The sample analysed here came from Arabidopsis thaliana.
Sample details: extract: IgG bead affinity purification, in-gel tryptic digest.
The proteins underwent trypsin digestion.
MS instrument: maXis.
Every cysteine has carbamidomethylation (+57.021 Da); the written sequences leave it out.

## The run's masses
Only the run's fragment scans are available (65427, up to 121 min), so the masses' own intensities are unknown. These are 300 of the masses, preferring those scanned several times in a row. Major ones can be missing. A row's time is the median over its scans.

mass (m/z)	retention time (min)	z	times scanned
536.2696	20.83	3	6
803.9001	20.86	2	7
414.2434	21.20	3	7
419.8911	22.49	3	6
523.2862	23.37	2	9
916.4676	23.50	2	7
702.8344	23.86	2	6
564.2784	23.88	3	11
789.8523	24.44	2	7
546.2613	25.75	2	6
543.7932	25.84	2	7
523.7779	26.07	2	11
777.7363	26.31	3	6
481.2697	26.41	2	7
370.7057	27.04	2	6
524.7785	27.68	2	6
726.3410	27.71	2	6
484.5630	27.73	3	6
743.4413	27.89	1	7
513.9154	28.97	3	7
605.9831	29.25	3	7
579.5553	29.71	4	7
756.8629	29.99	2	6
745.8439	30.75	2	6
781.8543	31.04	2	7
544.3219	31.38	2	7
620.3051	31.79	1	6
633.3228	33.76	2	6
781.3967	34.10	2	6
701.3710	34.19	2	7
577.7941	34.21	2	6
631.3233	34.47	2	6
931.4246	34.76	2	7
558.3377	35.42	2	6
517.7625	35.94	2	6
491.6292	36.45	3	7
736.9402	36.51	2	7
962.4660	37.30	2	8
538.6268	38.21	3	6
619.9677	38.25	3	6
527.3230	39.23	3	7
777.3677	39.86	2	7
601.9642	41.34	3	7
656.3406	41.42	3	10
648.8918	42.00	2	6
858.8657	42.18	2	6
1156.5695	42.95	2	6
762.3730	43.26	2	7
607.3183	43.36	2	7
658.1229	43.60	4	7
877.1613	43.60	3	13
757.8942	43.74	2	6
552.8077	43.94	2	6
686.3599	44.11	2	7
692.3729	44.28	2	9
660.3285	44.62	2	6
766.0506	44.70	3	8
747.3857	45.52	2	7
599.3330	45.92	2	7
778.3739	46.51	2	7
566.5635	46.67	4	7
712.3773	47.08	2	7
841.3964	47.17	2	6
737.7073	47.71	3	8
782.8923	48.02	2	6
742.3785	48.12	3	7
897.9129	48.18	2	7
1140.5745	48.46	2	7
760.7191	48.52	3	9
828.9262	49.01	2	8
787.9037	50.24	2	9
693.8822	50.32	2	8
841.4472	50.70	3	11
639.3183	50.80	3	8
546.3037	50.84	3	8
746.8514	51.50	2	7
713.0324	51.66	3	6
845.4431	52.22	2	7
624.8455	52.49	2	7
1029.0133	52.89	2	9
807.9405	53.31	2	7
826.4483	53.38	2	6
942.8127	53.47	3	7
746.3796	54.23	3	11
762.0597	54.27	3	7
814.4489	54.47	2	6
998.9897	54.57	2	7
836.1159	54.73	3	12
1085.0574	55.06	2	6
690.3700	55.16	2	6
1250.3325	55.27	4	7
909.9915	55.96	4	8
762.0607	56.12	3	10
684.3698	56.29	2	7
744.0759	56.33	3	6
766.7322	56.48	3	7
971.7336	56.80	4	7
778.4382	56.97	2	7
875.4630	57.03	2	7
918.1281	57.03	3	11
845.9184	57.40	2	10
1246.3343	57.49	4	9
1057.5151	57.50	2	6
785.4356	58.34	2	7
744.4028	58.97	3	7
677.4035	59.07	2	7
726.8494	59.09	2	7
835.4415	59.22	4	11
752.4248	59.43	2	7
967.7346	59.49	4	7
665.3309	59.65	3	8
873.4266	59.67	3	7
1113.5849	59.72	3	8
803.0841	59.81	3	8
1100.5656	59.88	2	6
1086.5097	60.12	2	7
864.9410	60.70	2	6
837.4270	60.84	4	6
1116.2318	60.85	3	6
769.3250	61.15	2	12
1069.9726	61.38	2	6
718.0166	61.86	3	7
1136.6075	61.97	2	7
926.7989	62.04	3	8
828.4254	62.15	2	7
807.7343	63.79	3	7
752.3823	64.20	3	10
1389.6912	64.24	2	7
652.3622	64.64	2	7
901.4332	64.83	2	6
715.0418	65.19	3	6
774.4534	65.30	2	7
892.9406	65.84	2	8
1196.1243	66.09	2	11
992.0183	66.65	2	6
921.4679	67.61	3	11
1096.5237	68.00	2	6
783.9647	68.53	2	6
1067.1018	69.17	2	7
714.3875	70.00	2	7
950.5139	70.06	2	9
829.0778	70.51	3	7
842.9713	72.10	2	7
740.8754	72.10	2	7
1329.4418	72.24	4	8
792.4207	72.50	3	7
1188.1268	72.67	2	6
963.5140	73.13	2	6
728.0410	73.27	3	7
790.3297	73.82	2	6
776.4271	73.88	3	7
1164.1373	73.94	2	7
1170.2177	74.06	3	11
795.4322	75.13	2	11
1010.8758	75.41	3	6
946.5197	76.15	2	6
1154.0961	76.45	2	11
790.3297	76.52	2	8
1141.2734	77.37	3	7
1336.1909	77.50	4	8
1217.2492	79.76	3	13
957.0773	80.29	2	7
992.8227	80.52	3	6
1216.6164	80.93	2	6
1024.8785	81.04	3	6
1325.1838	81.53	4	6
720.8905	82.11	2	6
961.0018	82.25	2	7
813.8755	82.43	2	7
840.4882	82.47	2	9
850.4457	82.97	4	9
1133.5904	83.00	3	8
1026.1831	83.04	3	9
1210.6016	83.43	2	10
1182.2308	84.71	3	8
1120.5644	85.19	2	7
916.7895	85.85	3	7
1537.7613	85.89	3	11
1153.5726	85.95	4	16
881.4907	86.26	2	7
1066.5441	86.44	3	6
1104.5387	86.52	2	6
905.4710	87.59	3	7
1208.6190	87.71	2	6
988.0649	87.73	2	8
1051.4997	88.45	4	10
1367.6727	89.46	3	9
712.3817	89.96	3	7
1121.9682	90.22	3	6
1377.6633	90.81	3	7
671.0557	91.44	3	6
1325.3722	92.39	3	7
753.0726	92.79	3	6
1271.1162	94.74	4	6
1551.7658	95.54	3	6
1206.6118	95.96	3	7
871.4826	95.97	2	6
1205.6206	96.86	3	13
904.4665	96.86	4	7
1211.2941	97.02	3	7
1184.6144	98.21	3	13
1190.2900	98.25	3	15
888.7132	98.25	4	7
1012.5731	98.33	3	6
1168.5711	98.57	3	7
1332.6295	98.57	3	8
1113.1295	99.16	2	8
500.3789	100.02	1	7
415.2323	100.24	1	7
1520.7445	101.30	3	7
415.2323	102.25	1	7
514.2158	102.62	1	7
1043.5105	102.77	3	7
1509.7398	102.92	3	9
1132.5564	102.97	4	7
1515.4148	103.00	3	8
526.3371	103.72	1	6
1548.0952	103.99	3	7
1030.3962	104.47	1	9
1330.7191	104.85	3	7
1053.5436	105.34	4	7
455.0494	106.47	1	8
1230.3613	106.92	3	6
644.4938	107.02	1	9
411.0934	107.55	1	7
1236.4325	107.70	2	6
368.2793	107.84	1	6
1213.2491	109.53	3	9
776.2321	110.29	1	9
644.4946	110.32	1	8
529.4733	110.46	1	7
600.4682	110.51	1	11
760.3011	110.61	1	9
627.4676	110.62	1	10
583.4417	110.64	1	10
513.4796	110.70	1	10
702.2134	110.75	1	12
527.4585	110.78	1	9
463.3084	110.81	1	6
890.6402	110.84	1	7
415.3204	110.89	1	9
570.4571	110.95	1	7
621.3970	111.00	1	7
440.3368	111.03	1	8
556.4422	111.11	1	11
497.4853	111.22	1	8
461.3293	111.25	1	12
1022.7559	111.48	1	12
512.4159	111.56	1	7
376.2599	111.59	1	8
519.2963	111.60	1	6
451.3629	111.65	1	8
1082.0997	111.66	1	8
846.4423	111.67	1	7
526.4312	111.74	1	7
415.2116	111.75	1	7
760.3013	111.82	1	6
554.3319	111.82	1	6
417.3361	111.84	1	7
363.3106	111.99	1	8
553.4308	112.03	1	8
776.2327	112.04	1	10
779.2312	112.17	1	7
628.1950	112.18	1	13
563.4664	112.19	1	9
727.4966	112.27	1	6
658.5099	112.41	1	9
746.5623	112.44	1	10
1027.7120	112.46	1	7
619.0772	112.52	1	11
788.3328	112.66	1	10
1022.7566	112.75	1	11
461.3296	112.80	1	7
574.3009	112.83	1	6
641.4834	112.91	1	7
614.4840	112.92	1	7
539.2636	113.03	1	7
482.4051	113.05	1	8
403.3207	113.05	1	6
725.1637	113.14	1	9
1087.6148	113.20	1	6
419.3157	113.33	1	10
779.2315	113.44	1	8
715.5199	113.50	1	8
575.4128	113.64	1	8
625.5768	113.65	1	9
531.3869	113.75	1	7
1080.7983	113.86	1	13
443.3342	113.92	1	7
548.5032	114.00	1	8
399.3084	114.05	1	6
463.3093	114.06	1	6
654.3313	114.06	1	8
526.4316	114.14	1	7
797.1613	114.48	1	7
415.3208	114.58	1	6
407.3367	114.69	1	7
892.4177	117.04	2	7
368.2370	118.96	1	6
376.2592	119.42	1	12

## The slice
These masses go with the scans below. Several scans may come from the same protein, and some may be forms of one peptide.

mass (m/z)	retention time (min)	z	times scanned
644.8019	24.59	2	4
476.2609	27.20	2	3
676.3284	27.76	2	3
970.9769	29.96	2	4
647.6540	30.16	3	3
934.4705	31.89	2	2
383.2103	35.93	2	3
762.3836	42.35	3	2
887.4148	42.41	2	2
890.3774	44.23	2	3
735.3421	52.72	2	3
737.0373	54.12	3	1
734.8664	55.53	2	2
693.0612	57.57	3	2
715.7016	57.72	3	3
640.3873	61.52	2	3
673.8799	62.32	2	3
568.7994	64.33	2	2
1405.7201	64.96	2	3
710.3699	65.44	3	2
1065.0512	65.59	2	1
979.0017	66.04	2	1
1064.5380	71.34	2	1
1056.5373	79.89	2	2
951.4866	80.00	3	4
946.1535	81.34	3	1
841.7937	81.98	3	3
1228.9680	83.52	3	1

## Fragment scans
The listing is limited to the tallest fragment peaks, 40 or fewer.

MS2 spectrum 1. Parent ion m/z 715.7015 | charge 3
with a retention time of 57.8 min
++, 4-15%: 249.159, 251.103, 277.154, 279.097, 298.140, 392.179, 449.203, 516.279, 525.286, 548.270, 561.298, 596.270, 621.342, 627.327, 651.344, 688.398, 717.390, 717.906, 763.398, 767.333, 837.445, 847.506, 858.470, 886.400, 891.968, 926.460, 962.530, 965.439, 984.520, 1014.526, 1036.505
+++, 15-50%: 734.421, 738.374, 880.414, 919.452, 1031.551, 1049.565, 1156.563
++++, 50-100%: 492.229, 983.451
Top hit: QHLELLLDSIPTM[Oxidation]FQESK, probability 90%
Source protein: Protein transport protein SEC24 C (SEC24C, Q9M081)
Marked peaks: y7+ (886.400), y8+ (983.451), y8++ (492.229), y16+++ (627.327), b5+ (621.342), b6+ (734.421), b7+ (847.506), b8+ (962.530), b9+ (1049.565), b9++ (525.286), b15++ (891.968), y8-CH4SO+ (919.452), y8-H2O+ (965.439), b6-NH3+ (717.390), b9-H2O+ (1031.551), b9-H2O++ (516.279)
Likely co-fragmented peptide: DYLGVLNEDSFR, charge 2, m/z 714.34; its peaks: b2+ (279.097), b3+ (392.179), b4+ (449.203), b5+ (548.270), y6+ (767.333), y7+ (880.414), y9+ (1036.505)

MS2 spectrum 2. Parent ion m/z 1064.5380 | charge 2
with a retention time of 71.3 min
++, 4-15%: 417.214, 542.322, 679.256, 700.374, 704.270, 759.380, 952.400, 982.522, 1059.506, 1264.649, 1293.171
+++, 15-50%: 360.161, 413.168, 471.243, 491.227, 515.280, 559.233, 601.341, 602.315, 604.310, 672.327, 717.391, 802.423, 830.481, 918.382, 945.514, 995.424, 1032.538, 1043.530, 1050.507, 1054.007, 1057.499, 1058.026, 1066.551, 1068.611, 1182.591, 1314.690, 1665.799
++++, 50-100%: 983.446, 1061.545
Against scan 1, this peptide measures about 17.02 Da lighter. The peaks in common include that scan's y8+. Shifted by that mass: scan 1's b5+ to 604.310, b6+ to 717.391, b7+ to 830.481, b8+ to 945.514, b9+ to 1032.538.
Top hit: [Gln->pyro-Glu]-QHLELLLDSIPTM[Oxidation]FQESK, probability 90%
Source protein: Protein transport protein SEC24 C (SEC24C, Q9M081)
Marked peaks: y8+ (983.446), b4+ (491.227), b5+ (604.310), b6+ (717.391), b7+ (830.481), b8+ (945.514), b9+ (1032.538), b6-NH3+ (700.374)

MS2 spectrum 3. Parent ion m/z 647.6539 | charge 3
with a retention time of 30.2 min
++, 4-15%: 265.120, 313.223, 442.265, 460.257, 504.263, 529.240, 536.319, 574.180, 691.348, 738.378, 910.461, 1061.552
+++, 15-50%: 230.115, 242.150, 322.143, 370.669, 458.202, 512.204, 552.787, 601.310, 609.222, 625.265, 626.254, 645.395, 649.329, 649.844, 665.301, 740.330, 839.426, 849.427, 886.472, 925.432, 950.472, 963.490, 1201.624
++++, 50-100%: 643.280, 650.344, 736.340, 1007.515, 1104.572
Top hit: QSNQANPPPPATSDYVVR, probability 99%
Source protein: Protein transport protein SEC24 C (SEC24C, Q9M081)
Marked peaks: y4+ (536.319), y6+ (738.378), y7+ (839.426), y8+ (910.461), y9+ (1007.515), y9++ (504.263), y10+ (1104.572), y10++ (552.787), y11+ (1201.624), y11++ (601.310), y12++ (649.844), b4+ (458.202), b5+ (529.240), b6+ (643.280), b7+ (740.330), b5-NH3+ (512.204), b6-H2O+ (625.265), b6-NH3+ (626.254), int(PPPPA) (460.257)

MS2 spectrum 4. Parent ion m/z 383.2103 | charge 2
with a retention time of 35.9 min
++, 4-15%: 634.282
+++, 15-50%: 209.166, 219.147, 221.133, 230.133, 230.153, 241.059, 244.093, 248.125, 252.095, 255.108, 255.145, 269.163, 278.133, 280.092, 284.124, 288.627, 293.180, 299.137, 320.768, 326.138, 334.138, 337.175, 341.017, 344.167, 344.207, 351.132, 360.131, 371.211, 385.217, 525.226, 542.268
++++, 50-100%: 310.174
Top hit: no reliable match

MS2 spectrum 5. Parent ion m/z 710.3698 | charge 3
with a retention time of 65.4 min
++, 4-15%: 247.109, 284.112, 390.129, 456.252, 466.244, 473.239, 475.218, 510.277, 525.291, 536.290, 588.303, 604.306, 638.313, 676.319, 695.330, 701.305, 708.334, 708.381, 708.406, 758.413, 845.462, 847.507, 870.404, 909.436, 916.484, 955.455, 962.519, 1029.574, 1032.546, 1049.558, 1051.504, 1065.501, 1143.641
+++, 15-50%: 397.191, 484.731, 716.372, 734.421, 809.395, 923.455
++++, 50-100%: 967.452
Compared with scan 1, this peptide measures about 16.00 Da lighter. Recurring here: scan 1's b6+, b7+, b8+, b9+ and b9++. Moved by the same mass: scan 1's y7+ to 870.404, y8+ to 967.452.
Top hit: QHLELLLDSIPTMFQESK, probability 90%
Source protein: Protein transport protein SEC24 C (SEC24C, Q9M081)
Marked peaks: y5+ (638.313), y7+ (870.404), y8+ (967.452), b6+ (734.421), b7+ (847.507), b8+ (962.519), b9+ (1049.558), b9++ (525.291), y4-H2O+ (473.239), y8-H2O++ (475.218), b5-NH3+ (604.306), b9-NH3+ (1032.546)

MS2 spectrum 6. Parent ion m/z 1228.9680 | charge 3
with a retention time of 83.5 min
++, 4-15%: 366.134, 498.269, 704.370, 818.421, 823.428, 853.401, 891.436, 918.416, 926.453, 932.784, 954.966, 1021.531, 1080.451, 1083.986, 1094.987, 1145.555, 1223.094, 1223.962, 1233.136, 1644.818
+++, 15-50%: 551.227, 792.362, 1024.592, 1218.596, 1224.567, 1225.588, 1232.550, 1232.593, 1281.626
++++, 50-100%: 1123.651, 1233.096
Top hit: ALQQPLM[Oxidation]LIVPDVQDVYTPLETDVVVQLSECR, probability 90%
Source protein: Protein transport protein SEC24 C (SEC24C, Q9M081)
Marked peaks: y4+ (551.227), y6+ (792.362), y7+ (891.436), y14+ (1644.818), y16++ (954.966), y21++ (1233.096), y22++ (1281.626), b9+ (1024.592), b10+ (1123.651), y21-NH3++ (1224.567)

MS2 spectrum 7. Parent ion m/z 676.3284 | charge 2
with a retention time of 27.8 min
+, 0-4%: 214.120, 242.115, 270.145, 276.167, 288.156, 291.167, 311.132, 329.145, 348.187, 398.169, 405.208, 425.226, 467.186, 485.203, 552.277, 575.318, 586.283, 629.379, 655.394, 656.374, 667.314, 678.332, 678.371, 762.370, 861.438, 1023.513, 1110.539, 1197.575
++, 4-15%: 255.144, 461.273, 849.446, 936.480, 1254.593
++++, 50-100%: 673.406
Top hit: PGSSSSPTVFETR, probability 99%
Source protein: Protein transport protein SEC24 C (SEC24C, Q9M081)
Marked peaks: y2+ (276.167), y3+ (405.208), y4+ (552.277), y7+ (849.446), y7++ (425.226), y8+ (936.480), y9+ (1023.513), y10+ (1110.539), y11+ (1197.575), y12+ (1254.593), b3+ (242.115), b4+ (329.145), b4-H2O+ (311.132), b5-H2O+ (398.169), b6-H2O+ (485.203), a3+ (214.120), precursor-H2O++ (667.314)

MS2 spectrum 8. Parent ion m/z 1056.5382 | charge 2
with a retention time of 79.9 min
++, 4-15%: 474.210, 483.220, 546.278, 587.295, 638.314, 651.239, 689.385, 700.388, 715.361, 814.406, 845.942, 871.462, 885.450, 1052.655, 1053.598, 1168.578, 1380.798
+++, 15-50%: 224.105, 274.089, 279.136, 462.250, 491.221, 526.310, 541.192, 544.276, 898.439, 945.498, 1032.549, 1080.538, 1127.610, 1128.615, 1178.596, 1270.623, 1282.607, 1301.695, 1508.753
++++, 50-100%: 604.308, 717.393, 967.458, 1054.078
Relative to scan 2, the neutral mass is about 16.00 Da lighter. The peaks in common include that scan's b4+, b5+, b6+, b8+ and b9+. Shifted by that mass: that scan's y8+ to 967.458.
Top hit: [Gln->pyro-Glu]-QHLELLLDSIPTMFQESK, probability 90%
Source protein: Protein transport protein SEC24 C (SEC24C, Q9M081)
Marked peaks: y5+ (638.314), y8+ (967.458), y9+ (1080.538), y11+ (1282.607), y13+ (1508.753), b4+ (491.221), b5+ (604.308), b6+ (717.393), b8+ (945.498), b9+ (1032.549), b10-H2O+ (1127.610), b10-NH3+ (1128.615)

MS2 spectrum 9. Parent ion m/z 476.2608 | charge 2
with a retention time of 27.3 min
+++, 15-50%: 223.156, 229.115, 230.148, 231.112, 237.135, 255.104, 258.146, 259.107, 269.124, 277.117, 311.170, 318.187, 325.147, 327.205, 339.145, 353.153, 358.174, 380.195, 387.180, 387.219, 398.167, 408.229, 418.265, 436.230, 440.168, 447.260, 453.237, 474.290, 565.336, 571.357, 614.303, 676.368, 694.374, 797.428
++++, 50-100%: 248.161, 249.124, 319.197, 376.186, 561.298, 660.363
Top hit: GTVEFVATK, probability 99%
Source protein: Protein transport protein SEC24 C (SEC24C, Q9M081)
Marked peaks: y2+ (248.161), y3+ (319.197), y4+ (418.265), y5+ (565.336), y6+ (694.374), b3+ (258.146), b4+ (387.180), y6-H2O+ (676.368), a3+ (230.148), int(VEF-H2O) (358.174), int(VEF) (376.186)

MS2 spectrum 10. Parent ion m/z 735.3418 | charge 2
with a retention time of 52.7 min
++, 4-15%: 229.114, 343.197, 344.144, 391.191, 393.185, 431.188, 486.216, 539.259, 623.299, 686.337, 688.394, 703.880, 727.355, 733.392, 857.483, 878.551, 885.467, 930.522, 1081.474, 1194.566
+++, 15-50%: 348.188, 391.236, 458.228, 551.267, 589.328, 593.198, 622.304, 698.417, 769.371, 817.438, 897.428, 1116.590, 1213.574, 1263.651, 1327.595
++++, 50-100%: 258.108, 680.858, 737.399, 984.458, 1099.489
Top hit: AADLDSQFACMLK, probability 99%
Source protein: Protein transport protein SEC24 C (SEC24C, Q9M081)
Marked peaks: y3+ (391.236), y4+ (551.267), y5+ (622.304), y6+ (769.371), y7+ (897.428), y8+ (984.458), y9+ (1099.489), y11+ (1327.595), b3+ (258.108), b5+ (486.216), y9-H2O+ (1081.474), y10-H2O+ (1194.566), int(DLD) (344.144)

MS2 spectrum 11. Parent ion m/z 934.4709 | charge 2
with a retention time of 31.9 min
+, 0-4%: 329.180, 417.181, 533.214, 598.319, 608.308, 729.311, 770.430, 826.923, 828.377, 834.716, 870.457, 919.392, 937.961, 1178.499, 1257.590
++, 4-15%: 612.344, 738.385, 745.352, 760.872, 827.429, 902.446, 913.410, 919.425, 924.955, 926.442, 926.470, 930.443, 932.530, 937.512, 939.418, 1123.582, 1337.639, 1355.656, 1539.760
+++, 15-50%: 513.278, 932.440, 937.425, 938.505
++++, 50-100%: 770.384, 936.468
Top hit: TNIPTAM[Oxidation]GQPGATVPGPSR, probability 90%
Source protein: Protein transport protein SEC24 C (SEC24C, Q9M081)
Marked peaks: y5+ (513.278), y6+ (612.344), y10+ (938.505), y12+ (1123.582), y16+ (1539.760), y16++ (770.384), y17++ (826.923), b3+ (329.180), b6+ (598.319), b7+ (745.352), b9+ (930.443), b14+ (1355.656), y16-CH4SO++ (738.385), b9-NH3+ (913.410), b14-H2O+ (1337.639), int(PTAM[Oxidation]) (417.181), y17++ iso1 (827.429)

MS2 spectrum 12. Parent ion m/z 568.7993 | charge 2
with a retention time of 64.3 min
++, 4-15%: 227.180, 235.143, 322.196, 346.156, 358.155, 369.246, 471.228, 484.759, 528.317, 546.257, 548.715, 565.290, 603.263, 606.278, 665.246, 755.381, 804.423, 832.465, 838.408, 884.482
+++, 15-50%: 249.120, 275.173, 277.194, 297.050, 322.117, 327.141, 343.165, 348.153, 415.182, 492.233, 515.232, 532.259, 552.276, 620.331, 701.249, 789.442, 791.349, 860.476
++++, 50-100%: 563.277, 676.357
Top hit: EFALIAMWR, probability 99%
Source protein: Nuclear pore complex protein NUP107 (NUP107, Q8L748)
Marked peaks: y3+ (492.233), y4+ (563.277), y5+ (676.357), y6+ (789.442), y7+ (860.476), b3+ (348.153), a2+ (249.120), int(ALIA) (369.246)

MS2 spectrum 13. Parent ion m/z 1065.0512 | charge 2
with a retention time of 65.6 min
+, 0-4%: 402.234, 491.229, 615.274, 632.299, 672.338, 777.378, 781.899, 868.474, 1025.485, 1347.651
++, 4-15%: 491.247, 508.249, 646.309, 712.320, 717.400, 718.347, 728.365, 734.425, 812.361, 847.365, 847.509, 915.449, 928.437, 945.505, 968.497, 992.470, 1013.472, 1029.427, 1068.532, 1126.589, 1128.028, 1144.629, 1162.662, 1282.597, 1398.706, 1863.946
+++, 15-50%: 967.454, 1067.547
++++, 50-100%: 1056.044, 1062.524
Same neutral mass as scan 5, at another charge and at about the same time. The peaks in common include that scan's b6+, b7+ and y8+.
Top hit: QHLELLLDSIPTMFQESK, probability 90%
Source protein: Protein transport protein SEC24 C (SEC24C, Q9M081)
Marked peaks: y4+ (491.247), y8+ (967.454), y11+ (1282.597), y16+ (1863.946), b4+ (508.249), b6+ (734.425), b7+ (847.509), b10+ (1162.662), y9-H2O+ (1062.524), b4-NH3+ (491.229), b6-NH3+ (717.400), b8-NH3+ (945.505), b10-H2O+ (1144.629), precursor-H2O++ (1056.044)

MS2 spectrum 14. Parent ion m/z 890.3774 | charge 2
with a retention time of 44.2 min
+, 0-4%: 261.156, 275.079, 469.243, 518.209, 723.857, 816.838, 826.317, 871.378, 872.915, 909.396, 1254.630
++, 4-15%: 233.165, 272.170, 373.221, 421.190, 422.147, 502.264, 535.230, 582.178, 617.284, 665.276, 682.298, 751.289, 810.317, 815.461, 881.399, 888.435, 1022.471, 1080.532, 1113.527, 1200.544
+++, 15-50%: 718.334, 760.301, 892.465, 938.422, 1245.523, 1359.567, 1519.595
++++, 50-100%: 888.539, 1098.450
Top hit: FICNFCGYTDETPR, probability 99%
Source protein: Protein transport protein SEC24 C (SEC24C, Q9M081)
Marked peaks: y2+ (272.170), y3+ (373.221), y4+ (502.264), y5+ (617.284), y6+ (718.334), y7+ (881.399), y8+ (938.422), y9+ (1098.450), y10+ (1245.523), y11+ (1359.567), y12+ (1519.595), y12++ (760.301), y13++ (816.838), b2+ (261.156), b3+ (421.190), b4+ (535.230), b5+ (682.298), y12-H2O++ (751.289), b4-NH3+ (518.209), b5-NH3+ (665.276), a2+ (233.165), int(CN) (275.079), int(CNF) (422.147), int(CNFC) (582.178)

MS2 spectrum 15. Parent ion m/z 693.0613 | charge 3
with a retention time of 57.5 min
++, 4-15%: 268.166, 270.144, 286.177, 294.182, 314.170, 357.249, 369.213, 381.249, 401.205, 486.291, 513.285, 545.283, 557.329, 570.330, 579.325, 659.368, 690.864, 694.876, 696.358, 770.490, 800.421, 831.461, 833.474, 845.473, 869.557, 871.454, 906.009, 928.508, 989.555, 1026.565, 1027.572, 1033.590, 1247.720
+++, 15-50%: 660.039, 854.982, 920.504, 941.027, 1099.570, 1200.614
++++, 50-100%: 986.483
Top hit: VPATPVGAHTLLSYLAEPLK, probability 99%
Source protein: Nuclear pore complex protein NUP107 (NUP107, Q8L748)
Marked peaks: y3+ (357.249), y4+ (486.291), y5+ (557.329), y7+ (833.474), y8+ (920.504), y9+ (1033.590), y11+ (1247.720), y16++ (854.982), y18++ (941.027), y19++ (989.555), y19+++ (660.039), b3+ (268.166), b4+ (369.213), b11-H2O+ (1026.565), b12-H2O++ (570.330), int(PAT) (270.144), int(LAE) (314.170), b11-H2O+ iso1 (1027.572)

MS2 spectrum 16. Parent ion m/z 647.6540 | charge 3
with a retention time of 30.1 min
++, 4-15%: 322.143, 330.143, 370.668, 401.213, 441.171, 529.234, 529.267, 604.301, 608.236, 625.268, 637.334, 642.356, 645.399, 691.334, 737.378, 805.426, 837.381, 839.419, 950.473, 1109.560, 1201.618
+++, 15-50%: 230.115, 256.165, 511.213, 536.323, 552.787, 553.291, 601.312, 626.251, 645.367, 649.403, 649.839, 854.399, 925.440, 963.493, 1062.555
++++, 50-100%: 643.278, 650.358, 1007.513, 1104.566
Same precursor as scan 3 and at about the same time. Recurring here: that scan's y4+, y7+, y9+, y10+, y10++, y11+, y11++ and y12++.
Top hit: QSNQANPPPPATSDYVVR, probability 90%
Source protein: Protein transport protein SEC24 C (SEC24C, Q9M081)
Marked peaks: y4+ (536.323), y7+ (839.419), y9+ (1007.513), y10+ (1104.566), y10++ (552.787), y11+ (1201.618), y11++ (601.312), y12++ (649.839), b3+ (330.143), b5+ (529.234), b6+ (643.278), b8+ (837.381), b4-NH3+ (441.171), b6-H2O+ (625.268), b6-NH3+ (626.251), y10++ iso1 (553.291)

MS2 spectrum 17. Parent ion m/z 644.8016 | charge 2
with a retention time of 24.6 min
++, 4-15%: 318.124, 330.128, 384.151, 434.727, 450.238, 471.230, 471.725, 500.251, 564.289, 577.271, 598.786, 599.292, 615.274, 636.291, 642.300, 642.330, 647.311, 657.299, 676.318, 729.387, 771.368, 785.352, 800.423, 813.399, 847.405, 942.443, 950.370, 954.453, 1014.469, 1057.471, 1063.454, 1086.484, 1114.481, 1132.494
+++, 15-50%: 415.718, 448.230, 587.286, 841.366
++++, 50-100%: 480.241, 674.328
Top hit: DVDERPELCR, probability 99%
Source protein: Protein transport protein SEC24 C (SEC24C, Q9M081)
Marked peaks: y3+ (448.230), y4+ (577.271), y5+ (674.328), y6++ (415.718), y7++ (480.241), y9++ (587.286), b3+ (330.128), b5+ (615.274), b7+ (841.366), b8+ (954.453), b9+ (1114.481), y2-NH3+ (318.124), y5-NH3+ (657.299), y6-NH3+ (813.399), y7-NH3+ (942.443), y7-H2O++ (471.230), y7-NH3++ (471.725), y8-NH3+ (1057.471), a9+ (1086.484), precursor-NH3++ (636.291)

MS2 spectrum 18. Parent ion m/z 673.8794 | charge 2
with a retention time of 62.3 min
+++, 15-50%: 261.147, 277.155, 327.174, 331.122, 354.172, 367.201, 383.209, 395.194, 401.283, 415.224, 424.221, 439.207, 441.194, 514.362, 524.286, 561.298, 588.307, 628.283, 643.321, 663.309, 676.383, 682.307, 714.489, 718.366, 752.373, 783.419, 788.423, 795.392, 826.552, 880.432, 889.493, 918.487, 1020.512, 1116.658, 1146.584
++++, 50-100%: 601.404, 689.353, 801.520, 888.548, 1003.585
Top hit: ETLDSSLSLLLR, probability 99%
Source protein: Nuclear pore complex protein NUP107 (NUP107, Q8L748)
Marked peaks: y3+ (401.283), y4+ (514.362), y5+ (601.404), y6+ (714.489), y7+ (801.520), y8+ (888.548), y9+ (1003.585), y10+ (1116.658), b4-H2O+ (441.194)
Likely co-fragmented peptide: ASVANVAPWVMTVGAGTLDR, charge 3, m/z 672.35; its peaks: y5+ (561.298), y7+ (689.353), y8+ (788.423), y10+ (1020.512)

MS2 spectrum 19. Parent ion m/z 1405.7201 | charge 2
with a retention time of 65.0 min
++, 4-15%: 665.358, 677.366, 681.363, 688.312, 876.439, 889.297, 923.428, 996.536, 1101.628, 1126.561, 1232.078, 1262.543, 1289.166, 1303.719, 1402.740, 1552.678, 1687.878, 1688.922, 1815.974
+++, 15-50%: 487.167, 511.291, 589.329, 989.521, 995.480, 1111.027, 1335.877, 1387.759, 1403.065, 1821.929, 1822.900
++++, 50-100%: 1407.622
Top hit: LFAVSSAAEIPNQFVLQQYDNQLSK, probability 60%
Source protein: Protein transport protein SEC24 C (SEC24C, Q9M081), if the peptide is right
Marked peaks: y5+ (589.329), y8+ (995.480), y15+ (1821.929), b9+ (876.439), b10+ (989.521), b16+ (1687.878), b17+ (1815.974)

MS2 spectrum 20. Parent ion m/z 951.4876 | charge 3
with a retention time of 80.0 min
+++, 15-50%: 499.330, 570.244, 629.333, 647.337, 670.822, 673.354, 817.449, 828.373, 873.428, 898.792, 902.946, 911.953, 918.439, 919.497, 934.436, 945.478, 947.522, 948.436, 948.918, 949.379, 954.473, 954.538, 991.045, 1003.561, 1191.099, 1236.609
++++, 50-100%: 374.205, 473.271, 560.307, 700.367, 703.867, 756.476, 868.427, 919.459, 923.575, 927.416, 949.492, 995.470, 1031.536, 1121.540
Top hit: [Acetyl]-LFAVSSAAEIPNQFVLQQYDNQLSK, probability 40%
Source protein: Protein transport protein SEC24 C (SEC24C, Q9M081), if the peptide is right
Marked peaks: y8+ (995.470), y10+ (1236.609), b3+ (374.205), b4+ (473.271), b5+ (560.307), b6+ (647.337), b9+ (918.439), b10+ (1031.536), y15-NH3++ (902.946), b6-H2O+ (629.333), b7-H2O+ (700.367), precursor-H2O+++ (945.478)

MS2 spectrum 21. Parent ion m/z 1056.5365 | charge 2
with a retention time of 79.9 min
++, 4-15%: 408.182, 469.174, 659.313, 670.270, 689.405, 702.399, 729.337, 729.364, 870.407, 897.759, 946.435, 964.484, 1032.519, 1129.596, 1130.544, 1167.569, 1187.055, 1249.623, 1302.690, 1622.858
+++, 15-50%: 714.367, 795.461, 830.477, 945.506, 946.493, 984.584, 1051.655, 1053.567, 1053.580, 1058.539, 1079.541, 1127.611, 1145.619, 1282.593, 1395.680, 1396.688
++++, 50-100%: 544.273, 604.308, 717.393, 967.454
The same precursor as scan 8 and at about the same time. Shared peaks include that scan's b5+, b6+, b8+, y8+ and y11+.
Top hit: [Gln->pyro-Glu]-QHLELLLDSIPTMFQESK, probability 90%
Source protein: Protein transport protein SEC24 C (SEC24C, Q9M081)
Marked peaks: y7+ (870.407), y8+ (967.454), y10+ (1167.569), y11+ (1282.593), y12+ (1395.680), b5+ (604.308), b6+ (717.393), b7+ (830.477), b8+ (945.506), b10+ (1145.619), b10-H2O+ (1127.611), b13-NH3++ (729.364), y12+ iso1 (1396.688)

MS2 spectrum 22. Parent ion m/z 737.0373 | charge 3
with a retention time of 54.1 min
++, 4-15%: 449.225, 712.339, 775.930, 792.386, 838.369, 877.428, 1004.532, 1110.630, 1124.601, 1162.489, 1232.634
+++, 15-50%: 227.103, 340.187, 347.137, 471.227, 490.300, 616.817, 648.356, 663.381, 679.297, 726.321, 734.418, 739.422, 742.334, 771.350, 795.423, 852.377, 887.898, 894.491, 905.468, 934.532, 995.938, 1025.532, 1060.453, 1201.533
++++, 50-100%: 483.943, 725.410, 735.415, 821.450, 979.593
Top hit: GDGLGPHNANDGGILSAVAAAGFK, probability 90%
Source protein: Nuclear pore complex protein NUP107 (NUP107, Q8L748)
Marked peaks: y7+ (663.381), y8+ (734.418), y9+ (821.450), y10+ (934.532), y19++ (905.468), b13+ (1162.489)

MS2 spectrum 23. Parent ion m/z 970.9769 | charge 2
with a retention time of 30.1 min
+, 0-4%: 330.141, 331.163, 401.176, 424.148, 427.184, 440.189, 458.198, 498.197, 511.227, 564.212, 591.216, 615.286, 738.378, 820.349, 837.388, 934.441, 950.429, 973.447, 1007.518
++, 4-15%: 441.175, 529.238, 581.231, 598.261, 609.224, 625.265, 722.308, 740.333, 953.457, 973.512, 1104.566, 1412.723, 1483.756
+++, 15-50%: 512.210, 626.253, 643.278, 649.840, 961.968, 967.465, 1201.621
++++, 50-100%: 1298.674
Same neutral mass as scan 3, in a different charge state and at about the same time. Recurring here: that scan's b5+, b6+, b7+, y6+, y9+, y10+, y11+ and y12++.
Top hit: QSNQANPPPPATSDYVVR, probability 90%
Source protein: Protein transport protein SEC24 C (SEC24C, Q9M081)
Marked peaks: y6+ (738.378), y9+ (1007.518), y10+ (1104.566), y11+ (1201.621), y12+ (1298.674), y12++ (649.840), y13+ (1412.723), y14+ (1483.756), b3+ (330.141), b4+ (458.198), b5+ (529.238), b6+ (643.278), b7+ (740.333), b8+ (837.388), b9+ (934.441), b4-H2O+ (440.189), b4-NH3+ (441.175), b5-H2O+ (511.227), b5-NH3+ (512.210), b6-H2O+ (625.265), b6-NH3+ (626.253), b8-NH3+ (820.349), a6+ (615.286), precursor-H2O++ (961.968), int(SNQA) (401.176)

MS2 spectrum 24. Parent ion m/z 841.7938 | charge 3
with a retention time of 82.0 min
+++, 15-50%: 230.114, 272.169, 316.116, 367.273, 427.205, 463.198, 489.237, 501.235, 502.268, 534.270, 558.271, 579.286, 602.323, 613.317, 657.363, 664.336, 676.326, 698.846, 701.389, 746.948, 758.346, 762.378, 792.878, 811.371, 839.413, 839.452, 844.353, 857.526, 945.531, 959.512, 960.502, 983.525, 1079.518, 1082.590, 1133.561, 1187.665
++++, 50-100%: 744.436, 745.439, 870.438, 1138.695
Top hit: SFWINYVSSLSTPLAIPLVYPR, probability 90%
Source protein: Protein transport protein SEC24 C (SEC24C, Q9M081)
Marked peaks: y2+ (272.169), y6+ (744.436), y7+ (857.526), y10+ (1138.695), b4+ (534.270), b6+ (811.371)

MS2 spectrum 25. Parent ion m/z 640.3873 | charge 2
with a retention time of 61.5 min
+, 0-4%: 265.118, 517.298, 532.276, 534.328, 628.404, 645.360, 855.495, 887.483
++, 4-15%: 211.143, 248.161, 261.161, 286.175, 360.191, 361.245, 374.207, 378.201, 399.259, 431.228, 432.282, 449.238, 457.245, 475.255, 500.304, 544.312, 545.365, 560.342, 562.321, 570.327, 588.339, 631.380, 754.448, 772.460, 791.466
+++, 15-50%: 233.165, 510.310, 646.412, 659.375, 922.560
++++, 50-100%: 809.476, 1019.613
Top hit: LFPLYTLALTK, probability 99%
Source protein: Protein transport protein SEC24 C (SEC24C, Q9M081)
Marked peaks: y2+ (248.161), y3+ (361.245), y4+ (432.282), y5+ (545.365), y6+ (646.412), y7+ (809.476), y8+ (922.560), y9+ (1019.613), y9++ (510.310), b2+ (261.161), y6-H2O+ (628.404), y7-H2O+ (791.466), a2+ (233.165), precursor-H2O++ (631.380), int(PL) (211.143), int(YT) (265.118), int(TLA) (286.175), int(LYT-H2O) (360.191), int(PLY) (374.207), int(LYT) (378.201), int(TLAL) (399.259), int(YTLA) (449.238), int(PLYT) (475.255), int(PLYTL) (588.339), int(PLYTLA) (659.375)

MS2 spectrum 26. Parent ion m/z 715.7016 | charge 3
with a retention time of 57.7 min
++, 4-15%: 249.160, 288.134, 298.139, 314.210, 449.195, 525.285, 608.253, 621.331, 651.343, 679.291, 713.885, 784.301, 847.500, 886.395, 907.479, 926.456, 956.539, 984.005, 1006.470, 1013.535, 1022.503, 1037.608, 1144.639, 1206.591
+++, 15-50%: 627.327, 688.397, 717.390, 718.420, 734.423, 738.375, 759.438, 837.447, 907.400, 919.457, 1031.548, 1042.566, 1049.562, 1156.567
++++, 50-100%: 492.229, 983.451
The same precursor as scan 1 and at about the same time. The peaks in common include that scan's b6+, b7+, b9+, b9++, y7+, y8+, y8++ and y16+++.
Top hit: QHLELLLDSIPTM[Oxidation]FQESK, probability 90%
Source protein: Protein transport protein SEC24 C (SEC24C, Q9M081)
Marked peaks: y7+ (886.395), y8+ (983.451), y8++ (492.229), y16+++ (627.327), b5+ (621.331), b6+ (734.423), b7+ (847.500), b9+ (1049.562), b9++ (525.285), y8-CH4SO+ (919.457), b6-NH3+ (717.390), b9-H2O+ (1031.548), b10-H2O+ (1144.639)

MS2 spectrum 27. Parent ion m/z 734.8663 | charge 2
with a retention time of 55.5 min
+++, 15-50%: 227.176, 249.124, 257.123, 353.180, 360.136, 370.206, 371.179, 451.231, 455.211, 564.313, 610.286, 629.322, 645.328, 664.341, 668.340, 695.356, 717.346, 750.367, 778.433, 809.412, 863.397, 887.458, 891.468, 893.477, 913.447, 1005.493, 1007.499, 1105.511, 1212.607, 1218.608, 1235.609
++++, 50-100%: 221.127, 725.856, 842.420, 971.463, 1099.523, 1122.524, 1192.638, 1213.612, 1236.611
Top hit: QQLQEFMLFER, probability 99%
Source protein: Nuclear pore complex protein NUP107 (NUP107, Q8L748)
Marked peaks: y3+ (451.231), y4+ (564.313), y5+ (695.356), y6+ (842.420), y7+ (971.463), y8+ (1099.523), y9+ (1212.607), b2+ (257.123), b3+ (370.206), b3-NH3+ (353.180), b5-NH3+ (610.286), precursor-H2O++ (725.856)

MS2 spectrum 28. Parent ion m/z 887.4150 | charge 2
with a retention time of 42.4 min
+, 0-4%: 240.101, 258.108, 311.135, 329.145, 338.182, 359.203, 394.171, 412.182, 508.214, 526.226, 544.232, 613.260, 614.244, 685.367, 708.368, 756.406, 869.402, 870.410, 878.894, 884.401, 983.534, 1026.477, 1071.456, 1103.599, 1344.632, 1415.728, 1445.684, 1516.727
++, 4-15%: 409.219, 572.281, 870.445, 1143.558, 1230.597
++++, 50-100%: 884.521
Top hit: EQATNSCINALYAYR, probability 99%
Source protein: Protein transport protein SEC24 C (SEC24C, Q9M081)
Marked peaks: y2+ (338.182), y3+ (409.219), y4+ (572.281), y5+ (685.367), y6+ (756.406), y7+ (870.445), y8+ (983.534), y9+ (1143.558), y10+ (1230.597), y11+ (1344.632), y12+ (1445.684), y13+ (1516.727), b2+ (258.108), b3+ (329.145), b5+ (544.232), b2-H2O+ (240.101), b3-H2O+ (311.135), b4-H2O+ (412.182), b5-H2O+ (526.226), b6-H2O+ (613.260), b6-NH3+ (614.244), b10-H2O+ (1071.456), precursor-NH3++ (878.894)

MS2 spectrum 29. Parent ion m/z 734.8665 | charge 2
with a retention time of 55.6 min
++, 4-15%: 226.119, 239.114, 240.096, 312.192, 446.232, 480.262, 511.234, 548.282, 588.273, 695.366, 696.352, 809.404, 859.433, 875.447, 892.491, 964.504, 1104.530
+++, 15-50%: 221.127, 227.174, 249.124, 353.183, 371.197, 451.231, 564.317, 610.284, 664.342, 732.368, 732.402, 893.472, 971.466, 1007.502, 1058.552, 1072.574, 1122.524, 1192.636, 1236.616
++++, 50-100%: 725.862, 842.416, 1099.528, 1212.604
Same precursor as scan 27 and at about the same time. The peaks in common include scan 27's y3+, y4+, y5+, y6+, y7+, y8+ and y9+.
Top hit: QQLQEFMLFER, probability 99%
Source protein: Nuclear pore complex protein NUP107 (NUP107, Q8L748)
Marked peaks: y3+ (451.231), y4+ (564.317), y5+ (695.366), y6+ (842.416), y7+ (971.466), y8+ (1099.528), y9+ (1212.604), b2-H2O+ (239.114), b2-NH3+ (240.096), b3-NH3+ (353.183), b4-H2O+ (480.262), b5-NH3+ (610.284), precursor-H2O++ (725.862)

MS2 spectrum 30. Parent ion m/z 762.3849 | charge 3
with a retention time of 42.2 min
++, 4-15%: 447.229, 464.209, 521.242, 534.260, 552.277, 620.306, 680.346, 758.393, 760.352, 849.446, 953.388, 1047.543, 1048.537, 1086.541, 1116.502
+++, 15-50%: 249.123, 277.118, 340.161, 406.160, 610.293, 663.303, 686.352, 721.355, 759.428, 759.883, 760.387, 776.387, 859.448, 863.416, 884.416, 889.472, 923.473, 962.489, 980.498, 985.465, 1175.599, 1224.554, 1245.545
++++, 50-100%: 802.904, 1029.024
Top hit: IDPNQIPRPGSSSSPTVFETR, probability 90%
Source protein: Protein transport protein SEC24 C (SEC24C, Q9M081)
Marked peaks: y4+ (552.277), y7+ (849.446), y15++ (802.904), y16++ (859.448), y17++ (923.473), y18++ (980.498), y19++ (1029.024), y19+++ (686.352), y20++ (1086.541), int(PNQ) (340.161)
Likely co-fragmented peptide: FEEMTYTVDQMK, charge 2, m/z 761.33; its peaks: b2+ (277.118), b3+ (406.160), y4+ (521.242), y5+ (620.306), y6+ (721.355), y7+ (884.416), y8+ (985.465), y9+ (1116.502), y10+ (1245.545)

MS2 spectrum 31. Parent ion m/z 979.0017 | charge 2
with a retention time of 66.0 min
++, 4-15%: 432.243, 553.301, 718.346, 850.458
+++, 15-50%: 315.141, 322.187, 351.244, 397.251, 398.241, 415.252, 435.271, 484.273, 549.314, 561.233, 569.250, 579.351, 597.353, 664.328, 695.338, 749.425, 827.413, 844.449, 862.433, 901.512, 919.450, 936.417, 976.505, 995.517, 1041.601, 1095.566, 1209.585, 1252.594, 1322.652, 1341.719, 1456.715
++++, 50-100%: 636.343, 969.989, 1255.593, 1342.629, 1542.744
Top hit: VTTLSLSCTNMLSNLFR, probability 99%
Source protein: Protein transport protein SEC24 C (SEC24C, Q9M081)
Marked peaks: y2+ (322.187), y3+ (435.271), y4+ (549.314), y5+ (636.343), y6+ (749.425), y9+ (1095.566), y10+ (1255.593), y11+ (1342.629), y13+ (1542.744), b4+ (415.252), b8+ (862.433), y8-H2O+ (976.505), b4-H2O+ (397.251), b5-H2O+ (484.273), b6-H2O+ (597.353), precursor-H2O++ (969.989)

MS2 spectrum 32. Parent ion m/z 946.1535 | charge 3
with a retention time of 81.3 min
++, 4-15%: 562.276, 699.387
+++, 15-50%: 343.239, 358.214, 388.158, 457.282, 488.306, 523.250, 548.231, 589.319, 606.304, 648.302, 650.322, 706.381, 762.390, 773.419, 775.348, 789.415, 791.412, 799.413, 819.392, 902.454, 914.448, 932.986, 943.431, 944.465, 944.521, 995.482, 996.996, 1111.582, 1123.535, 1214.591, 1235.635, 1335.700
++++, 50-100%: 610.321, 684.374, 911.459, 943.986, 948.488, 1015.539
Top hit: [Delta:H(2)C(2)]-LFAVSSAAEIPNQFVLQQYDNQLSK, probability 40%
Source protein: Protein transport protein SEC24 C (SEC24C, Q9M081), if the peptide is right
Marked peaks: y8+ (995.482), y9+ (1123.535), y9++ (562.276), y11+ (1335.700), y15++ (911.459), b3+ (358.214), b4+ (457.282), b8+ (773.419), b9+ (902.454), b10+ (1015.539), b7-H2O+ (684.374), int(PNQFVL) (699.387)

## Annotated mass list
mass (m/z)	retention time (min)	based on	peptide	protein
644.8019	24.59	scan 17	DVDERPELCR	SEC24C
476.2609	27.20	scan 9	GTVEFVATK	SEC24C
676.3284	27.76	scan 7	PGSSSSPTVFETR	SEC24C
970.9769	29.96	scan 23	QSNQANPPPPATSDYVVR	SEC24C
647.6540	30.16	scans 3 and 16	QSNQANPPPPATSDYVVR	SEC24C
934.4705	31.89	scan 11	TNIPTAM[Oxidation]GQPGATVPGPSR	SEC24C
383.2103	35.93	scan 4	unknown	-
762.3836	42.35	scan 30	IDPNQIPRPGSSSSPTVFETR	SEC24C
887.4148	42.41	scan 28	EQATNSCINALYAYR	SEC24C
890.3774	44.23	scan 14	FICNFCGYTDETPR	SEC24C
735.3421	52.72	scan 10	AADLDSQFACMLK	SEC24C
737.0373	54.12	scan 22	GDGLGPHNANDGGILSAVAAAGFK	NUP107
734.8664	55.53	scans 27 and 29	QQLQEFMLFER	NUP107
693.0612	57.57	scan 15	VPATPVGAHTLLSYLAEPLK	NUP107
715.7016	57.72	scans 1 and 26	QHLELLLDSIPTM[Oxidation]FQESK	SEC24C
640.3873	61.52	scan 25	LFPLYTLALTK	SEC24C
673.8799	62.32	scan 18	ETLDSSLSLLLR	NUP107
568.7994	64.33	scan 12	EFALIAMWR	NUP107
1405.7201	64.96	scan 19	LFAVSSAAEIPNQFVLQQYDNQLSK (uncertain)	SEC24C, if the peptide is right
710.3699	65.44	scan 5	QHLELLLDSIPTMFQESK	SEC24C
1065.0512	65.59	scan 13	QHLELLLDSIPTMFQESK	SEC24C
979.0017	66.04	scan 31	VTTLSLSCTNMLSNLFR	SEC24C
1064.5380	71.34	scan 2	[Gln->pyro-Glu]-QHLELLLDSIPTM[Oxidation]FQESK	SEC24C
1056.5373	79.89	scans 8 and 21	[Gln->pyro-Glu]-QHLELLLDSIPTMFQESK	SEC24C
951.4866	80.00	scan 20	[Acetyl]-LFAVSSAAEIPNQFVLQQYDNQLSK (only a guess)	SEC24C, if the peptide is right
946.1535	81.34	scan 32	[Delta:H(2)C(2)]-LFAVSSAAEIPNQFVLQQYDNQLSK (only a guess)	SEC24C, if the peptide is right
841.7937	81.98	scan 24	SFWINYVSSLSTPLAIPLVYPR	SEC24C
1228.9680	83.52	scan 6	ALQQPLM[Oxidation]LIVPDVQDVYTPLETDVVVQLSECR	SEC24C

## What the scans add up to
- Scans 1, 2, 3, 5, 6, 7, 8, 9, 10, 11, 13, 14, 16, 17, 21, 23, 24, 25, 26, 28, 30 and 31: 14 peptides of Protein transport protein SEC24 C (SEC24C, Q9M081). These scans cover residues 312-369, 450-463, 477-495, 562-611, 811-840, 856-870, 890-900 and 914-935 of its 1080 residues. Scans 19, 20 and 32 may belong here too.
- Scans 12, 15, 18, 22, 27 and 29: 5 peptides of Nuclear pore complex protein NUP107 (NUP107, Q8L748). These scans cover residues 745-773, 836-847, 938-961 and 1075-1085 of its 1101 residues.